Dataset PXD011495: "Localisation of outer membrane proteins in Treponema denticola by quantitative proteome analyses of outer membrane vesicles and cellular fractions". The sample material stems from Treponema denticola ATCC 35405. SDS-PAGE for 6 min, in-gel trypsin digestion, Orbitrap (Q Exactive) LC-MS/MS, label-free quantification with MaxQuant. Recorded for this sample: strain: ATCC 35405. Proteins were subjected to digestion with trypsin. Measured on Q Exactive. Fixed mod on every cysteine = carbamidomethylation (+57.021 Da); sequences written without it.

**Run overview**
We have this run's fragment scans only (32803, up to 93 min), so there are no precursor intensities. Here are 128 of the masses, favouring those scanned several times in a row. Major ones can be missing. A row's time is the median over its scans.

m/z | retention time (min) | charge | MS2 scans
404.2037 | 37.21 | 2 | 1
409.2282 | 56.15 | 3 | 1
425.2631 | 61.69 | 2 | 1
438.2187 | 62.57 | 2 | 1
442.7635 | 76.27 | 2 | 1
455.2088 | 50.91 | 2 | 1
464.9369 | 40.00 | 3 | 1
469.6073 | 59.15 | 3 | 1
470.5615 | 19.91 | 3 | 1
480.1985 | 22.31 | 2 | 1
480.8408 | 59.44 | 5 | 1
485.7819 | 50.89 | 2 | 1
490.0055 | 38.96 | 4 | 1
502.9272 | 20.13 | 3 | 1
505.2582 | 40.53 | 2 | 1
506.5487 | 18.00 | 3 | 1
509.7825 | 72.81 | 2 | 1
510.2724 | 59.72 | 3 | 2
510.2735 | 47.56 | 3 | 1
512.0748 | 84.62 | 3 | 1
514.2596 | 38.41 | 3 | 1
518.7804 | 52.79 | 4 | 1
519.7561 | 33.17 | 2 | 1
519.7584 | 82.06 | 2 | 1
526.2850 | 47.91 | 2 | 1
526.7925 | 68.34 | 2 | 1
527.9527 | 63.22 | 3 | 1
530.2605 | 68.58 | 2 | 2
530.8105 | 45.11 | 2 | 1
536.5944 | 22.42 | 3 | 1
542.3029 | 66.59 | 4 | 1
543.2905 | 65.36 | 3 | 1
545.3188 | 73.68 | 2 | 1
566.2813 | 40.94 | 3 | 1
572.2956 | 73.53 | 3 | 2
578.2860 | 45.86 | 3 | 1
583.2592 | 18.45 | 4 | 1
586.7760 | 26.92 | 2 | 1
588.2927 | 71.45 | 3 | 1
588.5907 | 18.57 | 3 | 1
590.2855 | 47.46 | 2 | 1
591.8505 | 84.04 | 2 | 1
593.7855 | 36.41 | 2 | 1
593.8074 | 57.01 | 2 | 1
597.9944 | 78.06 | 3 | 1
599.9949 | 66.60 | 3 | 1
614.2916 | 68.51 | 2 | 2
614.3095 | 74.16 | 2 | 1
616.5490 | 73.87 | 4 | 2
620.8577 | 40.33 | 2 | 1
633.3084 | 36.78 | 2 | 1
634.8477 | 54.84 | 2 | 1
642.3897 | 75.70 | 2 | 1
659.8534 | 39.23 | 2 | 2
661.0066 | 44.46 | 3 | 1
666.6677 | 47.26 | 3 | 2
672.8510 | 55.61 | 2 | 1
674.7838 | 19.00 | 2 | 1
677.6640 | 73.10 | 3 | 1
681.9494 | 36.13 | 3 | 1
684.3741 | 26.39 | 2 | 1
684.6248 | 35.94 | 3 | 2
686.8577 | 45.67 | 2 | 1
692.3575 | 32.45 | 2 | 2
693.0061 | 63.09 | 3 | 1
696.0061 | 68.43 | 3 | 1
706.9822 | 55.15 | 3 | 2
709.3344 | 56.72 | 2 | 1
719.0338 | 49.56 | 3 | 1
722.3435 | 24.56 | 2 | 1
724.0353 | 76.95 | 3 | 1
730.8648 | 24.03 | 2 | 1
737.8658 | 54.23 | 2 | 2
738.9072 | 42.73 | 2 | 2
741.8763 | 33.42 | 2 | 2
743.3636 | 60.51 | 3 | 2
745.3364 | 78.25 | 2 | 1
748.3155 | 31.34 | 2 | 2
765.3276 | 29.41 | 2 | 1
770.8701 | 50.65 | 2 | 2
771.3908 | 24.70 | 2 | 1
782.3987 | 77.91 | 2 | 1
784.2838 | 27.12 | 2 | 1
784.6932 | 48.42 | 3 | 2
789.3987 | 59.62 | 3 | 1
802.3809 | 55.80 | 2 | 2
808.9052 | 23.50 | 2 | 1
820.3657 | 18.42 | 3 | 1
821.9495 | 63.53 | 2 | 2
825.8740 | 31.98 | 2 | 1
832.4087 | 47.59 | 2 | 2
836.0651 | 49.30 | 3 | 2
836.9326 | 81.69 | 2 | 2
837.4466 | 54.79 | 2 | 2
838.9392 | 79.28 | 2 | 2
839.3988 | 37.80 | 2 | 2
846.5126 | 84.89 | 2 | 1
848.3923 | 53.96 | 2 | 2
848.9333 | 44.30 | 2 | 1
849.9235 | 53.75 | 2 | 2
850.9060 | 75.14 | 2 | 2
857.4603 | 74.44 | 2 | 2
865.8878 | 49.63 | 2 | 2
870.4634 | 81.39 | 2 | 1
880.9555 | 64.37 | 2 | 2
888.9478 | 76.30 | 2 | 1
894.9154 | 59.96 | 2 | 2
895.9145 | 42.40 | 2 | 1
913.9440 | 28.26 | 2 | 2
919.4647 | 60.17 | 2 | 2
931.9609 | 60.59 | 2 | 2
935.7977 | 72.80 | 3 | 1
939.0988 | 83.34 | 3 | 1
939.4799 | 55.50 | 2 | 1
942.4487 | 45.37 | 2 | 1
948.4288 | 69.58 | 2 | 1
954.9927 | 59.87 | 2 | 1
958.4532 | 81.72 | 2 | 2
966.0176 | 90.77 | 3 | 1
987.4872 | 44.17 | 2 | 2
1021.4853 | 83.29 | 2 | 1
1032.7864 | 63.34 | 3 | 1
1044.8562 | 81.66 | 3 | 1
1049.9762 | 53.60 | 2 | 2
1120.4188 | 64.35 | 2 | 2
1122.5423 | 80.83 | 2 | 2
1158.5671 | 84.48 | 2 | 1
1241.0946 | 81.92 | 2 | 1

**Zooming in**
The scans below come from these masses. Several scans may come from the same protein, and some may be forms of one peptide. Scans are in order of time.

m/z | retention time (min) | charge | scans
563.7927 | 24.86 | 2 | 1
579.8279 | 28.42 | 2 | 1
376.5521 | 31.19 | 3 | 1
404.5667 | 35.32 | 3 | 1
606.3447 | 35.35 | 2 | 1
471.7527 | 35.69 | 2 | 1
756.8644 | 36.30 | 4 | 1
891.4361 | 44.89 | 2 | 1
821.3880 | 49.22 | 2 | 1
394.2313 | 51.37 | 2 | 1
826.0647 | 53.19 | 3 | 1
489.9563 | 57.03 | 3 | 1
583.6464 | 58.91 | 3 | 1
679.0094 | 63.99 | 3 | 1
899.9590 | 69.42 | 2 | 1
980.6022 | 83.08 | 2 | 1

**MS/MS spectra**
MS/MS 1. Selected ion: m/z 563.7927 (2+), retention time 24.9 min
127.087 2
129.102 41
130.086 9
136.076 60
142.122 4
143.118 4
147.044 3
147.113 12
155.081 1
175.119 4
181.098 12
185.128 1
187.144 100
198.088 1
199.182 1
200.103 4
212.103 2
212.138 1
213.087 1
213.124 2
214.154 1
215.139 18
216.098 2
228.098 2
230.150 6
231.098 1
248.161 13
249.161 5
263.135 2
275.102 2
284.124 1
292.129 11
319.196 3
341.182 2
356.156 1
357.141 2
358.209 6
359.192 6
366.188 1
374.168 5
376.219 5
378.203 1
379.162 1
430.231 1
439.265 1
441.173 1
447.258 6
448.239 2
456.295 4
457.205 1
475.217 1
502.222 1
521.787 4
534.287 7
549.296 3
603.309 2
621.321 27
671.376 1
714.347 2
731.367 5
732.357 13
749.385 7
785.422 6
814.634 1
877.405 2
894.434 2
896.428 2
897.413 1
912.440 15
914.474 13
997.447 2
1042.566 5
Fragment matches: 147.113 (y1+ +K); 248.161 (y2+ +T); 376.219 (y3+ +Q); 447.258 (y4+ +A); 534.287 (y5+ +S); 621.321 (y6+ +S); 749.385 (y7+ +Q); 912.440 (y8+ +Y); 215.139 (b2+ +TL); 378.203 (b3+ +Y); 129.102 (y1-H2O+); 130.086 (y1-NH3+); 230.150 (y2-H2O+); 358.209 (y3-H2O+); 359.192 (y3-NH3+); 430.231 (y4-NH3+); 603.309 (y6-H2O+); 731.367 (y7-H2O+); 732.357 (y7-NH3+); 366.188 (y7-H2O++); 894.434 (y8-H2O+); 187.144 (a2+); 198.088 (internal-QS-H2O); 200.103 (internal-AQ); 216.098 (internal-QS); 292.129 (internal-YQ); 374.168 (internal-QSSA); 379.162 (internal-YQS); 136.076 (Y immonium)
Interpretation: TLYQSSAQTK
Confidence: 0.99

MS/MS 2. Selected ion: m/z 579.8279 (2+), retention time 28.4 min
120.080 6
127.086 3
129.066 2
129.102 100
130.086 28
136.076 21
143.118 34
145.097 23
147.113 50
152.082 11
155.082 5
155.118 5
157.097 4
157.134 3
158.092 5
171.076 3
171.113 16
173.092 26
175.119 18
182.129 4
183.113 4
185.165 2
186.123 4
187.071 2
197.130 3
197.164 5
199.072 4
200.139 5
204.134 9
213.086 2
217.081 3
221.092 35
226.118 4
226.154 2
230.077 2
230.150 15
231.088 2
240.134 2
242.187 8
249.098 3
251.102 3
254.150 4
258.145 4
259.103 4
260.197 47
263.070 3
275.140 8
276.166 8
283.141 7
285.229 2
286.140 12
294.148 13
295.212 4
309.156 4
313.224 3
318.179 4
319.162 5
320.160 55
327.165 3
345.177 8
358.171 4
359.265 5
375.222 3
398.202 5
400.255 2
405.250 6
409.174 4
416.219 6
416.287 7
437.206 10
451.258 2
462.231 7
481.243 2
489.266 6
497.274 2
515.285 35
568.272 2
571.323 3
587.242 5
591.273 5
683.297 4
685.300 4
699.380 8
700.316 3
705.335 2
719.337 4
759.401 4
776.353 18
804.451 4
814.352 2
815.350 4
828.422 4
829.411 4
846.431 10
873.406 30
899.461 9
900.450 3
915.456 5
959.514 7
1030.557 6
Fragment matches: 147.113 (y1+ +K); 260.197 (y2+ +I); 375.222 (y3+ +D); 489.266 (y4+ +N); 759.401 (y7+ +GNV); 846.431 (y8+ +S); 959.514 (y9+ +L); 1030.557 (y10+ +A); 200.139 (b2+ +KA); 313.224 (b3+ +L); 400.255 (b4+ +S); 571.323 (b6+ +GN); 899.461 (b9+ +VND); 129.102 (y1-H2O+); 130.086 (y1-NH3+); 242.187 (y2-H2O+); 828.422 (y8-H2O+); 829.411 (y8-NH3+); 182.129 (b2-H2O+); 183.113 (b2-NH3+); 295.212 (b3-H2O+); 285.229 (a3+); 240.134 (internal-LSG-H2O); 258.145 (internal-LSG); 259.103 (internal-SGN); 358.171 (internal-SGNV)
Interpretation: KALSGNVNDIK
Confidence: 0.99

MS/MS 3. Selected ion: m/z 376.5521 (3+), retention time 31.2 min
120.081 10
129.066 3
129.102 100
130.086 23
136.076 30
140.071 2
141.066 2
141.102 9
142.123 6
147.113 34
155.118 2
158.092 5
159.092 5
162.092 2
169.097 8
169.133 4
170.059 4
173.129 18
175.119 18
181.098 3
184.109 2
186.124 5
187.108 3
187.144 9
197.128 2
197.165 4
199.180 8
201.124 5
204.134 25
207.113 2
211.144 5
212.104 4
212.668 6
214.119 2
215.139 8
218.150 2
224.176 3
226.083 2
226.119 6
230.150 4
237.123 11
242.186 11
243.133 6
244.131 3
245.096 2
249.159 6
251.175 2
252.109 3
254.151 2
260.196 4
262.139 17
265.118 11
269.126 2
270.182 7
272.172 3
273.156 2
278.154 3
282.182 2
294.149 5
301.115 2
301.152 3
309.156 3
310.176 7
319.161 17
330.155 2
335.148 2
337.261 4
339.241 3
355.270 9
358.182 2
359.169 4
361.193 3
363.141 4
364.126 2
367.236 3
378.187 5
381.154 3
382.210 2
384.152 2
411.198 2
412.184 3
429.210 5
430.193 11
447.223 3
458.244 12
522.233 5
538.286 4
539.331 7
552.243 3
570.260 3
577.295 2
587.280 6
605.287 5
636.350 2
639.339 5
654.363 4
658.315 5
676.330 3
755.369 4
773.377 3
Fragment matches: 147.113 (y1+ +K); 204.134 (y2+ +G); 319.161 (y3+ +N(+0.98)); 447.223 (y4+ +Q); 605.287 (y6+ +GT); 676.330 (y7+ +A); 773.377 (y8+ +P); 242.186 (b2+ +LK); 355.270 (b3+ +I); 129.102 (y1-H2O+); 130.086 (y1-NH3+); 186.124 (y2-H2O+); 187.108 (y2-NH3+); 301.152 (y3-H2O+); 429.210 (y4-H2O+); 430.193 (y4-NH3+); 587.280 (y6-H2O+); 658.315 (y7-H2O+); 330.155 (y7-NH3++); 755.369 (y8-H2O+); 378.187 (y8-H2O++); 224.176 (b2-H2O+); 337.261 (b3-H2O+); 169.133 (b3-H2O++); 218.150 (b4-NH3++); 282.182 (b6-NH3++); 226.119 (internal-PAG); 301.115 (internal-QN(+0.98)G); 339.241 (internal-KIP)
Interpretation: LKIPAGTQN(+0.98)GK
Confidence: 0.99

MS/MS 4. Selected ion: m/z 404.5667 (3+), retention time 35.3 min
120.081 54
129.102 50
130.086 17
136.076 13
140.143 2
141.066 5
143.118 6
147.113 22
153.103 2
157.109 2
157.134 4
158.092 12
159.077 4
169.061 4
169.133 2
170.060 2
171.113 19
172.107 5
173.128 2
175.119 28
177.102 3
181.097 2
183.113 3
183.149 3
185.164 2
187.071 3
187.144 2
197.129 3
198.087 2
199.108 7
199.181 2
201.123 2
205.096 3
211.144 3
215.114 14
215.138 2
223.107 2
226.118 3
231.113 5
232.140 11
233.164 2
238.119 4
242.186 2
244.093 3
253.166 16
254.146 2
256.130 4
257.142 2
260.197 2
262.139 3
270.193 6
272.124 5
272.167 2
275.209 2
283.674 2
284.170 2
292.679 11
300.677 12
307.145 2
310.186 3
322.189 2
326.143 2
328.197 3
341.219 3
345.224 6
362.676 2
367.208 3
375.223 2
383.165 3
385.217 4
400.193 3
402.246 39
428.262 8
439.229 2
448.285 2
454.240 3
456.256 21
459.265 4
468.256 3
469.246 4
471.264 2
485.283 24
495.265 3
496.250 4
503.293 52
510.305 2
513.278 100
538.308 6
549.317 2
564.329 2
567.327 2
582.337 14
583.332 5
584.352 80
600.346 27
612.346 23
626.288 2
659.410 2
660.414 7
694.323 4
Fragment matches: 175.119 (y1+ +R); 232.140 (y2+ +G); 345.224 (y3+ +I); 402.246 (y4+ +G); 503.293 (y5+ +T); 600.346 (y6+ +P); 300.677 (y6++); 270.193 (b2+ +IR); 456.256 (b4+ +GE); 513.278 (b5+ +G); 257.142 (b5++); 612.346 (b6+ +V); 157.109 (y1-H2O+); 158.092 (y1-NH3+); 215.114 (y2-NH3+); 328.197 (y3-NH3+); 385.217 (y4-NH3+); 485.283 (y5-H2O+); 582.337 (y6-H2O+); 253.166 (b2-NH3+); 310.186 (b3-NH3+); 439.229 (b4-NH3+); 495.265 (b5-H2O+); 496.250 (b5-NH3+); 428.262 (a4+); 584.352 (a6+); 141.066 (internal-TG-H2O); 143.118 (internal-GI-CO); 159.077 (internal-TG); 169.061 (internal-GE-H2O); 169.133 (internal-VP-CO); 171.113 (internal-GI); 181.097 (internal-PT-H2O); 187.071 (internal-GE); 197.129 (internal-VP); 199.108 (internal-PT); 238.119 (internal-PTG-H2O); 244.093 (internal-GEG); 256.130 (internal-PTG); 400.193 (internal-RGEG)
Interpretation: IRGEGVPTGIGR
Confidence: 0.99

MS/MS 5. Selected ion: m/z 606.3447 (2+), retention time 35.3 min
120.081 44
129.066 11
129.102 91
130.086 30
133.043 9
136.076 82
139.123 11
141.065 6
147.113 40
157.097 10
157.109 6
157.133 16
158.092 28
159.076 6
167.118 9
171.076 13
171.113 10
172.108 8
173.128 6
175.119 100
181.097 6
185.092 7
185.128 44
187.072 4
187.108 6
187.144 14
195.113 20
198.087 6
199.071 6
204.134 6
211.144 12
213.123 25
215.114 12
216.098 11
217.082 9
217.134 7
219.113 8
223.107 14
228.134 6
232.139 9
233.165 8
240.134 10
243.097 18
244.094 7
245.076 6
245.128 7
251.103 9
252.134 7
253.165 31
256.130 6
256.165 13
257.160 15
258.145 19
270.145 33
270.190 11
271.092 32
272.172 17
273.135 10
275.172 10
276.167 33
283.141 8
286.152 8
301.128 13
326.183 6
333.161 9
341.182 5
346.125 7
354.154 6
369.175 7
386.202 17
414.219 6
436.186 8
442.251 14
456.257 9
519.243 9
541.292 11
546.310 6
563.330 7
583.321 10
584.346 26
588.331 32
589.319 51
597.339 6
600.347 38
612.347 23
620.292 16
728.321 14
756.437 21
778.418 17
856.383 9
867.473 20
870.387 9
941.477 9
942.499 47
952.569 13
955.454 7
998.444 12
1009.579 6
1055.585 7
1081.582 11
The same neutral mass as scan 4, at another charge and at about the same time. Shared peaks include scan 4's b2+, b4+, b6+, y1+, y2+ and y6+.
Fragment matches: 175.119 (y1+ +R); 232.139 (y2+ +G); 600.347 (y6+); 756.437 (y8+ +GV); 942.499 (y10+ +GE); 270.190 (b2+ +IR); 456.257 (b4+ +GE); 612.347 (b6+ +GV); 867.473 (b9+ +PTG); 157.109 (y1-H2O+); 158.092 (y1-NH3+); 215.114 (y2-NH3+); 583.321 (y6-NH3+); 1081.582 (y11-NH3+); 541.292 (y11-NH3++); 253.165 (b2-NH3+); 597.339 (parent-H2O++); 228.134 (internal-GIG); 244.094 (internal-GEG); 256.130 (internal-PTG)
Interpretation: IRGEGVPTGIGR
Confidence: 0.99

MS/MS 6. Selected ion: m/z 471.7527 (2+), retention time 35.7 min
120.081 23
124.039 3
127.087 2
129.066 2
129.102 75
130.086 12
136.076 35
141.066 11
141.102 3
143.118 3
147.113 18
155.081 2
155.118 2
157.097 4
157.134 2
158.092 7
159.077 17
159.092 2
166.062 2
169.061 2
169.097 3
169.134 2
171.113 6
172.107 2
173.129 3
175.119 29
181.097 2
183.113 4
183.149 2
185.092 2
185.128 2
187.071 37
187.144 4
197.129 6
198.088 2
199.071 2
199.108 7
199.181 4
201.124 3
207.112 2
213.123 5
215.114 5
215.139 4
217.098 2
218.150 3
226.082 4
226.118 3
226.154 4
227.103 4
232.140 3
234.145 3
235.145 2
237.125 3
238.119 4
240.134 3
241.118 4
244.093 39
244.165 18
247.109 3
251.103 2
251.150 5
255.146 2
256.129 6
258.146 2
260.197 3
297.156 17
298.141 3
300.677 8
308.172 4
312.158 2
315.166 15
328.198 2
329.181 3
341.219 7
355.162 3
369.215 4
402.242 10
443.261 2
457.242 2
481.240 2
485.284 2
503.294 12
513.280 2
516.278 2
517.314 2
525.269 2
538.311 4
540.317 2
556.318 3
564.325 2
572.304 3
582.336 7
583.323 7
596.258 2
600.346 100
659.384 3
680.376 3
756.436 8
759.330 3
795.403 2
Against scan 5, the neutral mass is about 269.18 Da lighter. The peaks in common include that scan's y1+, y2+, y6+ and y8+. Shifted by that mass: that scan's b4+ to 187.071 (b2+ here).
Fragment matches: 175.119 (y1+ +R); 232.140 (y2+ +G); 402.242 (y4+ +GI); 503.294 (y5+ +T); 600.346 (y6+ +P); 300.677 (y6++); 756.436 (y8+ +GV); 187.071 (b2+ +GE); 244.093 (b3+ +G); 158.092 (y1-NH3+); 215.114 (y2-NH3+); 328.198 (y3-NH3+); 485.284 (y5-H2O+); 582.336 (y6-H2O+); 583.323 (y6-NH3+); 169.061 (b2-H2O+); 226.082 (b3-H2O+); 159.077 (a2+); 129.102 (internal-GV-CO); 143.118 (internal-GI-CO); 157.097 (internal-GV); 169.134 (internal-VP-CO); 171.113 (internal-GI); 181.097 (internal-PT-H2O); 197.129 (internal-VP); 199.108 (internal-PT); 238.119 (internal-PTG-H2O); 256.129 (internal-PTG); 329.181 (internal-TGIG); 369.215 (internal-PTGI)
Interpretation: GEGVPTGIGR
Confidence: 0.99

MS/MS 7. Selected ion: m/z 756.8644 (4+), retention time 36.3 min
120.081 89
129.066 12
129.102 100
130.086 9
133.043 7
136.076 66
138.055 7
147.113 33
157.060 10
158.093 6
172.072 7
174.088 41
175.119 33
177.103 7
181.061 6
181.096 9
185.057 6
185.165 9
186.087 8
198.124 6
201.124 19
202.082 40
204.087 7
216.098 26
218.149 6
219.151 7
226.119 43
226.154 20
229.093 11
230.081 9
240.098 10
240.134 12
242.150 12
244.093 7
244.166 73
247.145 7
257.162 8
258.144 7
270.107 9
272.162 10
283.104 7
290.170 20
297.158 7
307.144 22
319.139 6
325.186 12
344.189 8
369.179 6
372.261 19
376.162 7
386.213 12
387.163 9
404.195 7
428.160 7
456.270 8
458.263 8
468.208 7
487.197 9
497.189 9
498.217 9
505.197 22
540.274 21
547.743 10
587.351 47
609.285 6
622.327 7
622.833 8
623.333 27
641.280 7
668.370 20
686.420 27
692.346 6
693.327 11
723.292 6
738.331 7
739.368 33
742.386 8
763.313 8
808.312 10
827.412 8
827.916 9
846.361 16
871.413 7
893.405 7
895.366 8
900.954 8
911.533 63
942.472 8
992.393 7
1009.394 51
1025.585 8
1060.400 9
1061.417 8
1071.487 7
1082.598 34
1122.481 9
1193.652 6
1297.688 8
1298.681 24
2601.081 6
Fragment matches: 147.113 (y1+ +K); 244.166 (y2+ +P); 372.261 (y3+ +K); 587.351 (y5+ +SQ); 686.420 (y6+ +V); 272.162 (y7+++ +Q); 911.533 (y8+ +P); 456.270 (y8++); 1025.585 (y9+ +N); 1082.598 (y10+ +G); 1297.688 (y12+ +SQ); 827.412 (y16++); 900.954 (y17++ +F); 202.082 (b2+ +NS); 1009.394 (b9+); 505.197 (b9++); 1122.481 (b10+ +I); 129.102 (y1-H2O+); 130.086 (y1-NH3+); 226.154 (y2-H2O+); 242.150 (y4-NH3++); 185.057 (b2-NH3+); 174.088 (a2+); 229.093 (internal-GNG); 319.139 (internal-FGN); 325.186 (internal-PQV); 376.162 (internal-FGNG); 387.163 (internal-NGQS); 540.274 (internal-PQVSQ); 668.370 (internal-PQVSQK); 120.081 (F immonium); 827.916 (y16++ iso1); 1298.681 (y12+ iso1)
Interpretation: NSSNKTM(+15.99)DDIVFGNGQSQGNPQVSQKPK via the M+3 peak
Confidence: 0.90

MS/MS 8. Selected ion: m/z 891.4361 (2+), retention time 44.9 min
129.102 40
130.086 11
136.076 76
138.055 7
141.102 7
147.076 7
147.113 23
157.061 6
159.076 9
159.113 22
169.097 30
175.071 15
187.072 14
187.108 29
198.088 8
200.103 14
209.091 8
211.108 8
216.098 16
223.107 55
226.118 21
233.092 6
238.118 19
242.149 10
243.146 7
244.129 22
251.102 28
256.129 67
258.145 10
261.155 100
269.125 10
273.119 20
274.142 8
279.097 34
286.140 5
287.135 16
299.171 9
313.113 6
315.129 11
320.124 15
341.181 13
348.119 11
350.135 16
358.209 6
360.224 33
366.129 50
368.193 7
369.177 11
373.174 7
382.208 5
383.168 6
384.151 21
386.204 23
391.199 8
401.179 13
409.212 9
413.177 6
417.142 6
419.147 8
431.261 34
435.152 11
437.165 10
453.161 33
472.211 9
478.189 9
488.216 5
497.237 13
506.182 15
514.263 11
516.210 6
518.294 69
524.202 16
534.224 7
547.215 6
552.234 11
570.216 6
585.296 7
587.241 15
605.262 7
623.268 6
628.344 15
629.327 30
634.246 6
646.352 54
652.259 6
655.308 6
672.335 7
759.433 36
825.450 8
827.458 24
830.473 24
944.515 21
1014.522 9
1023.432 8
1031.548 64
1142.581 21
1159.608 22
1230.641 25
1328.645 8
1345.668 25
Fragment matches: 147.113 (y1+ +K); 261.155 (y2+ +N); 360.224 (y3+ +V); 431.261 (y4+ +A); 518.294 (y5+ +S); 646.352 (y6+ +Q); 759.433 (y7+ +I); 830.473 (y8+ +A); 944.515 (y9+ +N); 1031.548 (y10+ +S); 1159.608 (y11+ +Q); 1230.641 (y12+ +A); 1345.668 (y13+ +D); 187.108 (b2+ +VS); 274.142 (b3+ +S); 552.234 (b5+ +YD); 623.268 (b6+ +A); 1023.432 (b10+); 129.102 (y1-H2O+); 130.086 (y1-NH3+); 243.146 (y2-H2O+); 244.129 (y2-NH3+); 628.344 (y6-H2O+); 629.327 (y6-NH3+); 1014.522 (y10-NH3+); 1142.581 (y11-NH3+); 1328.645 (y13-NH3+); 169.097 (b2-H2O+); 256.129 (b3-H2O+); 534.224 (b5-H2O+); 605.262 (b6-H2O+); 159.113 (a2+); 147.076 (internal-SS-CO); 157.061 (internal-SS-H2O); 159.076 (internal-SA); 175.071 (internal-SS); 187.072 (internal-DA); 198.088 (internal-QS-H2O); 200.103 (internal-AQ); 216.098 (internal-QS); 223.107 (internal-SY-CO); 233.092 (internal-SY-H2O); 242.149 (internal-IQ); 251.102 (internal-SY); 258.145 (internal-SAV); 269.125 (internal-AQS-H2O); 273.119 (internal-SNA); 279.097 (internal-YD); 287.135 (internal-AQS); 299.171 (internal-NAI); 315.129 (internal-DAQ); 348.119 (internal-SYD-H2O); 350.135 (internal-YDA); 366.129 (internal-SYD); 386.204 (internal-SNAI); 401.179 (internal-AQSN); 437.165 (internal-SYDA); 453.161 (internal-SSYD); 136.076 (Y immonium)
Interpretation: VSSYDAQSNAIQSAVNK
Confidence: 0.99

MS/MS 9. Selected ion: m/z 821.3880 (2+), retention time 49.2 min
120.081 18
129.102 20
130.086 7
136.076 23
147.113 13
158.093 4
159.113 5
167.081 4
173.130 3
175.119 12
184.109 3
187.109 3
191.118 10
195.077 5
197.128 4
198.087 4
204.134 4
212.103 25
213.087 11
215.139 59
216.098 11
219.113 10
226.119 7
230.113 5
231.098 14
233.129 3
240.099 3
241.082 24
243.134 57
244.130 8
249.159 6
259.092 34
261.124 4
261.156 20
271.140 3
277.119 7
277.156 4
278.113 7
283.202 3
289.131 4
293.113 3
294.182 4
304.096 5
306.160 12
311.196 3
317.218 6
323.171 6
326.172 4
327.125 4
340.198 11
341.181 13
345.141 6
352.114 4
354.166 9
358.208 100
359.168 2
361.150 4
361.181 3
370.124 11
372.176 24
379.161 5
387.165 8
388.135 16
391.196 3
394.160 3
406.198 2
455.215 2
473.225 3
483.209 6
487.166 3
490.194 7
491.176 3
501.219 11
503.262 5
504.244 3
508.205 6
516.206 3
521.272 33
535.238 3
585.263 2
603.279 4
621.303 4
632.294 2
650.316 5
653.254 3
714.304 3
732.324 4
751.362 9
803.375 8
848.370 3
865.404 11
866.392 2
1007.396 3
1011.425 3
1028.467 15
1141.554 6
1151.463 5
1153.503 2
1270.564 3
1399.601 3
Fragment matches: 147.113 (y1+ +K); 261.156 (y2+ +N); 358.208 (y3+ +P); 521.272 (y4+ +Y); 650.316 (y5+ +E); 751.362 (y6+ +T); 865.404 (y7+ +N); 1028.467 (y8+ +Y); 1141.554 (y9+ +L); 243.134 (b2+ +IE); 372.176 (b3+ +E); 501.219 (b4+ +E); 129.102 (y1-H2O+); 130.086 (y1-NH3+); 244.130 (y2-NH3+); 340.198 (y3-H2O+); 341.181 (y3-NH3+); 503.262 (y4-H2O+); 504.244 (y4-NH3+); 848.370 (y7-NH3+); 354.166 (b3-H2O+); 483.209 (b4-H2O+); 215.139 (a2+); 473.225 (a4+); 184.109 (internal-PN-CO); 198.087 (internal-NT-H2O); 212.103 (internal-PN); 213.087 (internal-TE-H2O); 216.098 (internal-NT); 231.098 (internal-TE); 233.129 (internal-YP-CO); 241.082 (internal-EE-H2O); 249.159 (internal-LY-CO); 259.092 (internal-EE); 261.124 (internal-YP); 277.156 (internal-LY); 278.113 (internal-YN); 293.113 (internal-EY); 345.141 (internal-NTE); 361.150 (internal-YNT-H2O); 370.124 (internal-EEE-H2O); 379.161 (internal-YNT); 388.135 (internal-EEE); 391.196 (internal-LYN); 394.160 (internal-TEY); 406.198 (internal-ELY); 508.205 (internal-YNTE); 535.238 (internal-EELY); 136.076 (Y immonium)
Interpretation: IEEELYNTEYPNK
Confidence: 0.99

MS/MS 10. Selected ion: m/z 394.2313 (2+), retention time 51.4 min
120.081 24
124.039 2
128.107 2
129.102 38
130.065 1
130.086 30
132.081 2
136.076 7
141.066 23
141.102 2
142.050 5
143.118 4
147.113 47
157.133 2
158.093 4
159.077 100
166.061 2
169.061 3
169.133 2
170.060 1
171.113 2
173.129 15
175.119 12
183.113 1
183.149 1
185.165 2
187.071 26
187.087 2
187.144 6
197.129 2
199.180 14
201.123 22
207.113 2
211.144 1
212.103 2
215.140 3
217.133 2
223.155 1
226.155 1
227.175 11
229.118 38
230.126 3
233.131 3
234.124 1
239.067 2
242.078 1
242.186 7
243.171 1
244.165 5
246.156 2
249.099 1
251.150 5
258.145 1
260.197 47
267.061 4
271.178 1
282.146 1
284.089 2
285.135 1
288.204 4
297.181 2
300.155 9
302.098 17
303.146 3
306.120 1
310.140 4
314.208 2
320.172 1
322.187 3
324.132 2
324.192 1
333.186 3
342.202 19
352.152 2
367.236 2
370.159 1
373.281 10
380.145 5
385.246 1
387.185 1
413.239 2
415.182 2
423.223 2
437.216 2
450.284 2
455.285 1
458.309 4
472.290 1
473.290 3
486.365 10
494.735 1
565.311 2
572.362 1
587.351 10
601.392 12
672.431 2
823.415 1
Fragment matches: 147.113 (y1+ +K); 260.197 (y2+ +L); 373.281 (y3+ +I); 486.365 (y4+ +L); 601.392 (y5+ +D); 672.431 (y6+ +A); 187.071 (b2+ +DA); 302.098 (b3+ +D); 415.182 (b4+ +L); 129.102 (y1-H2O+); 130.086 (y1-NH3+); 242.186 (y2-H2O+); 243.171 (y2-NH3+); 169.061 (b2-H2O+); 284.089 (b3-H2O+); 159.077 (a2+); 387.185 (a4+); 199.180 (internal-LI-CO); 201.123 (internal-DL-CO); 227.175 (internal-LI); 229.118 (internal-DL); 300.155 (internal-ADL); 342.202 (internal-DLI); 413.239 (internal-ADLI); 455.285 (internal-DLIL)
Interpretation: DADLILK
Confidence: 0.99

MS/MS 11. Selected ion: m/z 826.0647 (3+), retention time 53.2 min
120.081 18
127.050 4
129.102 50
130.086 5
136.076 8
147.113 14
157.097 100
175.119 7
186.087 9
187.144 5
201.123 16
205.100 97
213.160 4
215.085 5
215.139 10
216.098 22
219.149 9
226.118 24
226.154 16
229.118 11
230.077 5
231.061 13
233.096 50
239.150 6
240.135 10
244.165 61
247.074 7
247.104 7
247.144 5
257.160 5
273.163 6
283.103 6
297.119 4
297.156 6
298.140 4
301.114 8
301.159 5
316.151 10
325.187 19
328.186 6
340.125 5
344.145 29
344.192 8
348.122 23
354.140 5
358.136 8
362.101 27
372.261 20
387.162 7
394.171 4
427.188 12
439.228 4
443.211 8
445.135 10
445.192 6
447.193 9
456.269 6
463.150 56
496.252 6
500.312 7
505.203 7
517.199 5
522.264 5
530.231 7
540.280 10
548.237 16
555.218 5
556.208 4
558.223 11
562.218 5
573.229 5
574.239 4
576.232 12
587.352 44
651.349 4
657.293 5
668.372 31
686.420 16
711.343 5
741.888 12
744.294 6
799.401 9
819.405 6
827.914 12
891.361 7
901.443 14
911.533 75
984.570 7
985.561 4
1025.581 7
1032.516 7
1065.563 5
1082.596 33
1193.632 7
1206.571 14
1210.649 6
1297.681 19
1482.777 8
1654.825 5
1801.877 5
Fragment matches: 147.113 (y1+ +K); 244.165 (y2+ +P); 372.261 (y3+ +K); 587.352 (y5+ +SQ); 686.420 (y6+ +V); 911.533 (y8+ +PQ); 456.269 (y8++); 1025.581 (y9+ +N); 1082.596 (y10+ +G); 1210.649 (y11+ +Q); 1297.681 (y12+ +S); 1482.777 (y14+ +GQ); 741.888 (y14++); 799.401 (y15++ +N(+0.98)); 1654.825 (y16+ +G); 827.914 (y16++); 1801.877 (y17+ +F); 901.443 (y17++); 233.096 (b2+ +TM); 348.122 (b3+ +D); 463.150 (b4+ +D); 576.232 (b5+ +I); 129.102 (y1-H2O+); 130.086 (y1-NH3+); 226.154 (y2-H2O+); 1065.563 (y10-NH3+); 1193.632 (y11-NH3+); 819.405 (y16-NH3++); 215.085 (b2-H2O+); 445.135 (b4-H2O+); 558.223 (b5-H2O+); 657.293 (b6-H2O+); 205.100 (a2+); 548.237 (a5+); 186.087 (internal-GQ); 201.123 (internal-DI-CO); 213.160 (internal-IV); 216.098 (internal-QS); 219.149 (internal-VF-CO); 226.118 (internal-PQ); 229.118 (internal-DI); 230.077 (internal-GN(+0.98)G); 231.061 (internal-DD); 247.074 (internal-MD); 247.144 (internal-VF); 257.160 (internal-QK); 301.114 (internal-N(+0.98)GQ); 325.187 (internal-PQV); 328.186 (internal-DIV); 344.145 (internal-DDI); 344.192 (internal-SQK); 358.136 (internal-GN(+0.98)GQ); 362.101 (internal-MDD); 387.162 (internal-SQGN); 439.228 (internal-NPQV); 443.211 (internal-DDIV); 540.280 (internal-PQVSQ); 668.372 (internal-PQVSQK); 120.081 (F immonium)
Interpretation: TMDDIVFGN(+0.98)GQSQGNPQVSQKPK
Confidence: 0.90

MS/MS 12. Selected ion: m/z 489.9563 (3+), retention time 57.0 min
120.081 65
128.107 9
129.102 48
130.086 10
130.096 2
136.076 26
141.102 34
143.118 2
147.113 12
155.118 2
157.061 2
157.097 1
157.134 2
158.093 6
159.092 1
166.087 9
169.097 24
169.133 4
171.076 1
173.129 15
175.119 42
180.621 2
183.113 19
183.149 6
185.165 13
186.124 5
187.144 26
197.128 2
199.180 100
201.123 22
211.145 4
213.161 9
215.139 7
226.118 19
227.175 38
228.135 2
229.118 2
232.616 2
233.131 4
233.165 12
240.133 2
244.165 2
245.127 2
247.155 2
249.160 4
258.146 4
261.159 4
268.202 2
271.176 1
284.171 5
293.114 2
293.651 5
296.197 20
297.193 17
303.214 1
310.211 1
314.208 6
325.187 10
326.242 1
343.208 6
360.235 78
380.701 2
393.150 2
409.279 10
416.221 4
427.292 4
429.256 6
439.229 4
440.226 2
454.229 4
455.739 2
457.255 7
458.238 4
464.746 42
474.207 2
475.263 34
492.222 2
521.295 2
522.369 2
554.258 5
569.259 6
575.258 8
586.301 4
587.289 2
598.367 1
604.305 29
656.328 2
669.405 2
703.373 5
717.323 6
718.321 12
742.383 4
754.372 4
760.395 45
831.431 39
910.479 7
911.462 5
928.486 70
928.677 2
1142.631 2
Fragment matches: 175.119 (y1+ +R); 303.214 (y2+ +K); 360.235 (y3+ +G); 180.621 (y3++); 475.263 (y4+ +N(+0.98)); 604.305 (y5+ +E); 703.373 (y6+ +V); 760.395 (y7+ +G); 380.701 (y7++); 831.431 (y8+ +A); 416.221 (y8++); 928.486 (y9+ +P); 464.746 (y9++); 227.175 (b2+ +II); 326.242 (b3+ +V); 427.292 (b4+ +T); 158.093 (y1-NH3+); 343.208 (y3-NH3+); 457.255 (y4-H2O+); 458.238 (y4-NH3+); 293.651 (y5-H2O++); 742.383 (y7-H2O+); 910.479 (y9-H2O+); 911.462 (y9-NH3+); 455.739 (y9-H2O++); 409.279 (b4-H2O+); 522.369 (b5-H2O+); 199.180 (a2+); 129.102 (internal-GV-CO); 141.102 (internal-PA-CO); 157.097 (internal-GV); 169.097 (internal-PA); 173.129 (internal-VT-CO); 183.113 (internal-VT-H2O); 183.149 (internal-IP-CO); 185.165 (internal-IV-CO); 186.124 (internal-GK); 187.144 (internal-TI-CO); 197.128 (internal-TI-H2O); 201.123 (internal-VT); 211.145 (internal-IP); 213.161 (internal-IV); 215.139 (internal-TI); 226.118 (internal-PAG); 228.135 (internal-AGV); 229.118 (internal-VE); 296.197 (internal-IVT-H2O); 314.208 (internal-IVT); 325.187 (internal-PAGV); 454.229 (internal-PAGVE); 569.259 (internal-PAGVEN(+0.98))
Interpretation: IIVTIPAGVEN(+0.98)GKR
Confidence: 0.99

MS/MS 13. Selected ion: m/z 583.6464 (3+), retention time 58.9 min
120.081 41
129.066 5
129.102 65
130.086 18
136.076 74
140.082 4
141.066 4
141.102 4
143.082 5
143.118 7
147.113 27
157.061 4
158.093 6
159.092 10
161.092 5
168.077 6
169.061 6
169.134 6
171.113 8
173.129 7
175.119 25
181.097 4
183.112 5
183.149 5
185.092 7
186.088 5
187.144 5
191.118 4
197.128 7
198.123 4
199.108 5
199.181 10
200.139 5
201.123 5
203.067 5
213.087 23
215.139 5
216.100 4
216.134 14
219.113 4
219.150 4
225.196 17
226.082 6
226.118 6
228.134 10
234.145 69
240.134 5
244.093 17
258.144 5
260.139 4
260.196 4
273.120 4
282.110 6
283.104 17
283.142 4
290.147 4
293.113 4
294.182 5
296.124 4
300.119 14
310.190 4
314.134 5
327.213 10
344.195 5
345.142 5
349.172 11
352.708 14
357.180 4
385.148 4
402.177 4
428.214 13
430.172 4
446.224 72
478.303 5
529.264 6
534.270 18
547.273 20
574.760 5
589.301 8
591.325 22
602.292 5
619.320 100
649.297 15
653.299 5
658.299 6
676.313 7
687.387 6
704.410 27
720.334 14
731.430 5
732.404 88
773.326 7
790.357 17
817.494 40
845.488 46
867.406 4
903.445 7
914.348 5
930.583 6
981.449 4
Fragment matches: 147.113 (y1+ +K); 234.145 (y2+ +S); 349.172 (y3+ +D); 446.224 (y4+ +P); 547.273 (y5+ +T); 676.313 (y6+ +E); 790.357 (y7+ +N); 903.445 (y8+ +I); 171.113 (b2+ +GI); 327.213 (b3+ +R); 619.320 (b5+ +YE); 732.404 (b6+ +I); 845.488 (b7+ +I); 129.102 (y1-H2O+); 130.086 (y1-NH3+); 216.134 (y2-H2O+); 428.214 (y4-H2O+); 529.264 (y5-H2O+); 658.299 (y6-H2O+); 773.326 (y7-NH3+); 310.190 (b3-NH3+); 602.292 (b5-NH3+); 143.118 (a2+); 591.325 (a5+); 704.410 (a6+); 817.494 (a7+); 181.097 (internal-TP-H2O); 185.092 (internal-PD-CO); 199.108 (internal-TP); 200.139 (internal-IN-CO); 203.067 (internal-DS); 213.087 (internal-PD); 216.100 (internal-NE-CO); 226.082 (internal-NE-H2O); 228.134 (internal-IN); 244.093 (internal-NE); 282.110 (internal-PDS-H2O); 293.113 (internal-YE); 296.124 (internal-TPD-H2O); 300.119 (internal-PDS); 314.134 (internal-TPD); 345.142 (internal-NET); 357.180 (internal-INE); 136.076 (Y immonium)
Interpretation: GIRYEIIINETPDSK via the M+1 peak
Confidence: 0.99

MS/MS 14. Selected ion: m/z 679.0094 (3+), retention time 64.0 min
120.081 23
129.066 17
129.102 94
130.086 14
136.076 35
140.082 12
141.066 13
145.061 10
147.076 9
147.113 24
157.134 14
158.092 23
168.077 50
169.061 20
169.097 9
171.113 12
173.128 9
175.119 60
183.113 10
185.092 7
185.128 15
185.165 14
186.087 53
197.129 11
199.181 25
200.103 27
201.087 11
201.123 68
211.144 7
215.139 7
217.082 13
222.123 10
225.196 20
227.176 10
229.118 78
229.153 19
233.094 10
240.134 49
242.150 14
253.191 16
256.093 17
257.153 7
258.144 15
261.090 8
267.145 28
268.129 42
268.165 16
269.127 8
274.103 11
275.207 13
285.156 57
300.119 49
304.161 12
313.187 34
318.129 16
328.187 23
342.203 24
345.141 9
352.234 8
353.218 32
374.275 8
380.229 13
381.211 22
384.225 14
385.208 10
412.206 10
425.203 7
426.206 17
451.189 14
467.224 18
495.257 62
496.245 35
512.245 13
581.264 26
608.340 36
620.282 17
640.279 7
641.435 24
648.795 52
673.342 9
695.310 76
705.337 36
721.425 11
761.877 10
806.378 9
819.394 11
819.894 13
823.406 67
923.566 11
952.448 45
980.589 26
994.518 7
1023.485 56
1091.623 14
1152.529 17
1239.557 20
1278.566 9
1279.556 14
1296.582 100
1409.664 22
Fragment matches: 175.119 (y1+ +R); 304.161 (y2+ +E); 467.224 (y3+ +Y); 581.264 (y4+ +N); 695.310 (y5+ +N); 823.406 (y6+ +K); 412.206 (y6++); 952.448 (y7+ +E); 1023.485 (y8+ +A); 512.245 (y8++); 1152.529 (y9+ +E); 1239.557 (y10+ +S); 620.282 (y10++); 1296.582 (y11+ +G); 648.795 (y11++); 1409.664 (y12+ +I); 705.337 (y12++); 761.877 (y13++ +I); 819.394 (y14++ +D); 186.087 (b2+ +QG); 285.156 (b3+ +V); 806.378 (y6-NH3+); 1278.566 (y11-H2O+); 1279.556 (y11-NH3+); 640.279 (y11-NH3++); 168.077 (b2-H2O+); 169.061 (b2-NH3+); 267.145 (b3-H2O+); 268.129 (b3-NH3+); 380.229 (b4-H2O+); 381.211 (b4-NH3+); 495.257 (b5-H2O+); 496.245 (b5-NH3+); 608.340 (b6-H2O+); 721.425 (b7-H2O+); 994.518 (b10-H2O+); 158.092 (a2+); 145.061 (internal-GS); 171.113 (internal-IG); 199.181 (internal-II-CO); 201.087 (internal-EA); 201.123 (internal-ID-CO); 217.082 (internal-SE); 227.176 (internal-II); 229.118 (internal-ID); 240.134 (internal-EK-H2O); 256.093 (internal-GSE-H2O); 258.144 (internal-EK); 274.103 (internal-GSE); 328.187 (internal-VID); 342.203 (internal-IDI); 345.141 (internal-GSEA); 385.208 (internal-GVID); 136.076 (Y immonium); 819.894 (y14++ iso1)
Interpretation: QGVIDIIGSEAEKNNYER
Confidence: 0.99

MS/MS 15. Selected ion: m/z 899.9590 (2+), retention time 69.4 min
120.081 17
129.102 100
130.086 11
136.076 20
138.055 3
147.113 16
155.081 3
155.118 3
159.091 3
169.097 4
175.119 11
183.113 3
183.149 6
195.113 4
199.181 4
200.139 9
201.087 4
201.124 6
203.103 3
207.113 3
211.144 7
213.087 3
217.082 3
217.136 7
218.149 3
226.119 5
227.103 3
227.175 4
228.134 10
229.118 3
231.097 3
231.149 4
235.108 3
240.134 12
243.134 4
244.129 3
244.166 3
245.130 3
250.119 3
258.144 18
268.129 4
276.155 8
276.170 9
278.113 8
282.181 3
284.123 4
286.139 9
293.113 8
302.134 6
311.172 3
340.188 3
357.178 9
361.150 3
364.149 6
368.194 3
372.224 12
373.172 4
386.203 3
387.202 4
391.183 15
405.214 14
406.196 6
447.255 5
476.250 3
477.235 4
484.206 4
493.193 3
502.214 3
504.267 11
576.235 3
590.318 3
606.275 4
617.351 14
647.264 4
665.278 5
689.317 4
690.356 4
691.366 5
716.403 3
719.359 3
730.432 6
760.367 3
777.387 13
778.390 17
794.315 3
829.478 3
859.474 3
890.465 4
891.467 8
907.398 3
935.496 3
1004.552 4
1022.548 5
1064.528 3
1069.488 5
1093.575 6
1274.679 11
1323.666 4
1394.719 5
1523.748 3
Fragment matches: 147.113 (y1+ +K); 276.155 (y2+ +E); 391.183 (y3+ +D); 504.267 (y4+ +I); 617.351 (y5+ +L); 730.432 (y6+ +I); 859.474 (y7+ +E); 1022.548 (y8+ +Y); 1093.575 (y9+ +A); 1323.666 (y11+ +TE); 1394.719 (y12+ +A); 276.170 (b2+ +FK); 405.214 (b3+ +E); 476.250 (b4+ +A); 777.387 (b7+ +TEA); 1069.488 (b9+ +YE); 1523.748 (b13+); 129.102 (y1-H2O+); 130.086 (y1-NH3+); 258.144 (y2-H2O+); 373.172 (y3-H2O+); 387.202 (b3-H2O+); 689.317 (b6-NH3+); 284.123 (internal-EAT-H2O); 302.134 (internal-EAT); 364.149 (internal-EAY); 406.196 (internal-YEI); 477.235 (internal-AYEI); 493.193 (internal-EAYE); 120.081 (F immonium); 136.076 (Y immonium)
Interpretation: FKEATEAYEILIDEK
Confidence: 0.99

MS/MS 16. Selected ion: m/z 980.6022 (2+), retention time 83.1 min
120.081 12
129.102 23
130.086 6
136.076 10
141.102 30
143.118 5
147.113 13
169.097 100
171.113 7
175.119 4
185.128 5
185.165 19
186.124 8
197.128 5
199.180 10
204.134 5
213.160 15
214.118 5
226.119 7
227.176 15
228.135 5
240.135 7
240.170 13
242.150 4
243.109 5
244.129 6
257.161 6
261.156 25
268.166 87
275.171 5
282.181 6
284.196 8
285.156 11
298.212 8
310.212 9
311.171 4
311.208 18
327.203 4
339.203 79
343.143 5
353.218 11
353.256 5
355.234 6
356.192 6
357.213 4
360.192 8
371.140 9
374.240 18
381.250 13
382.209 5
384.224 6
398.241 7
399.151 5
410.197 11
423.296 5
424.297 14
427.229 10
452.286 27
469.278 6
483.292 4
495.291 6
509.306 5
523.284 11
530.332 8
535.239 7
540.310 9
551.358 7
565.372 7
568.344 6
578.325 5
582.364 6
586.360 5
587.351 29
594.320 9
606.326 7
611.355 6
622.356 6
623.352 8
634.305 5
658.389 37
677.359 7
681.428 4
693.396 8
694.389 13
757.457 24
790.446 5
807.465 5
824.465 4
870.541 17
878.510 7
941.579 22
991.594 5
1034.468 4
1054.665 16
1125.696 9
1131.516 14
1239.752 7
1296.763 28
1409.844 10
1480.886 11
Fragment matches: 147.113 (y1+ +K); 261.156 (y2+ +N); 374.240 (y3+ +L); 530.332 (y5+ +GV); 587.351 (y6+ +G); 658.389 (y7+ +A); 757.457 (y8+ +V); 870.541 (y9+ +I); 941.579 (y10+ +A); 1054.665 (y11+ +L); 1125.696 (y12+ +A); 1239.752 (y13+ +N); 1296.763 (y14+ +G); 1409.844 (y15+ +L); 1480.886 (y16+ +A); 213.160 (b2+ +LV); 310.212 (b3+ +P); 381.250 (b4+ +A); 551.358 (b6+ +VA); 129.102 (y1-H2O+); 130.086 (y1-NH3+); 244.129 (y2-NH3+); 357.213 (y3-NH3+); 185.165 (a2+); 353.256 (a4+); 214.118 (internal-GGV); 228.135 (internal-VAG); 242.150 (internal-AVA); 243.109 (internal-GNA); 268.166 (internal-VPA); 284.196 (internal-VAL); 285.156 (internal-LGN); 298.212 (internal-LAI); 327.203 (internal-VLN); 339.203 (internal-PAVA); 355.234 (internal-AVAL); 356.192 (internal-ALGN); 384.224 (internal-GVLN); 452.286 (internal-PAVAL); 509.306 (internal-PAVALG)
Interpretation: LVPAVALGNALAIVAGGVLNK
Confidence: 0.99

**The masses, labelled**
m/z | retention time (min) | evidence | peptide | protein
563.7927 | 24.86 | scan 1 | TLYQSSAQTK | Lipoprotein (Q73PR4)
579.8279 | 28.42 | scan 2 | KALSGNVNDIK | Lipoprotein (Q73PR4)
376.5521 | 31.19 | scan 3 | LKIPAGTQN(+0.98)GK | dnaJ
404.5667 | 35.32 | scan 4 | IRGEGVPTGIGR | dnaJ
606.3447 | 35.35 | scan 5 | IRGEGVPTGIGR | dnaJ
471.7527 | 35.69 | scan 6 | GEGVPTGIGR | dnaJ
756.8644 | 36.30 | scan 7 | NSSNKTM(+15.99)DDIVFGNGQSQGNPQVSQKPK via the M+3 peak | Lipoprotein (Q73PR4)
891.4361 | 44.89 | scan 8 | VSSYDAQSNAIQSAVNK | Lipoprotein (Q73PR4)
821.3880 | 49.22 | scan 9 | IEEELYNTEYPNK | Lipoprotein (Q73PR4)
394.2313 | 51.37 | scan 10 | DADLILK | Lipoprotein (Q73PR4)
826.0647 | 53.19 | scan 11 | TMDDIVFGN(+0.98)GQSQGNPQVSQKPK | Lipoprotein (Q73PR4)
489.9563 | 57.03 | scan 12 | IIVTIPAGVEN(+0.98)GKR | dnaJ
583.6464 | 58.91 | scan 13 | GIRYEIIINETPDSK via the M+1 peak | Lipoprotein (Q73PR4)
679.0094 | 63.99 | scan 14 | QGVIDIIGSEAEKNNYER | Lipoprotein (Q73PR4)
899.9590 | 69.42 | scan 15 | FKEATEAYEILIDEK | dnaJ
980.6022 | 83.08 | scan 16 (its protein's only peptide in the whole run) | LVPAVALGNALAIVAGGVLNK | Citrate carrier protein, CCS family (Q73J76) (rests on one peptide)

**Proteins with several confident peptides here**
- Scans 1, 2, 7, 8, 9, 10, 11, 13 and 14: 9 peptides of Lipoprotein (TDE_0732, Q73PR4). These scans cover residues 62-92, 138-172, 318-334, 354-368 and 375-395 of its 440 residues.
- Scans 3, 4, 5, 6, 12 and 15: 5 peptides of Chaperone protein DnaJ (dnaJ, Q73Q15). These scans cover residues 49-63, 228-241, 308-318 and 322-333 of its 379 residues.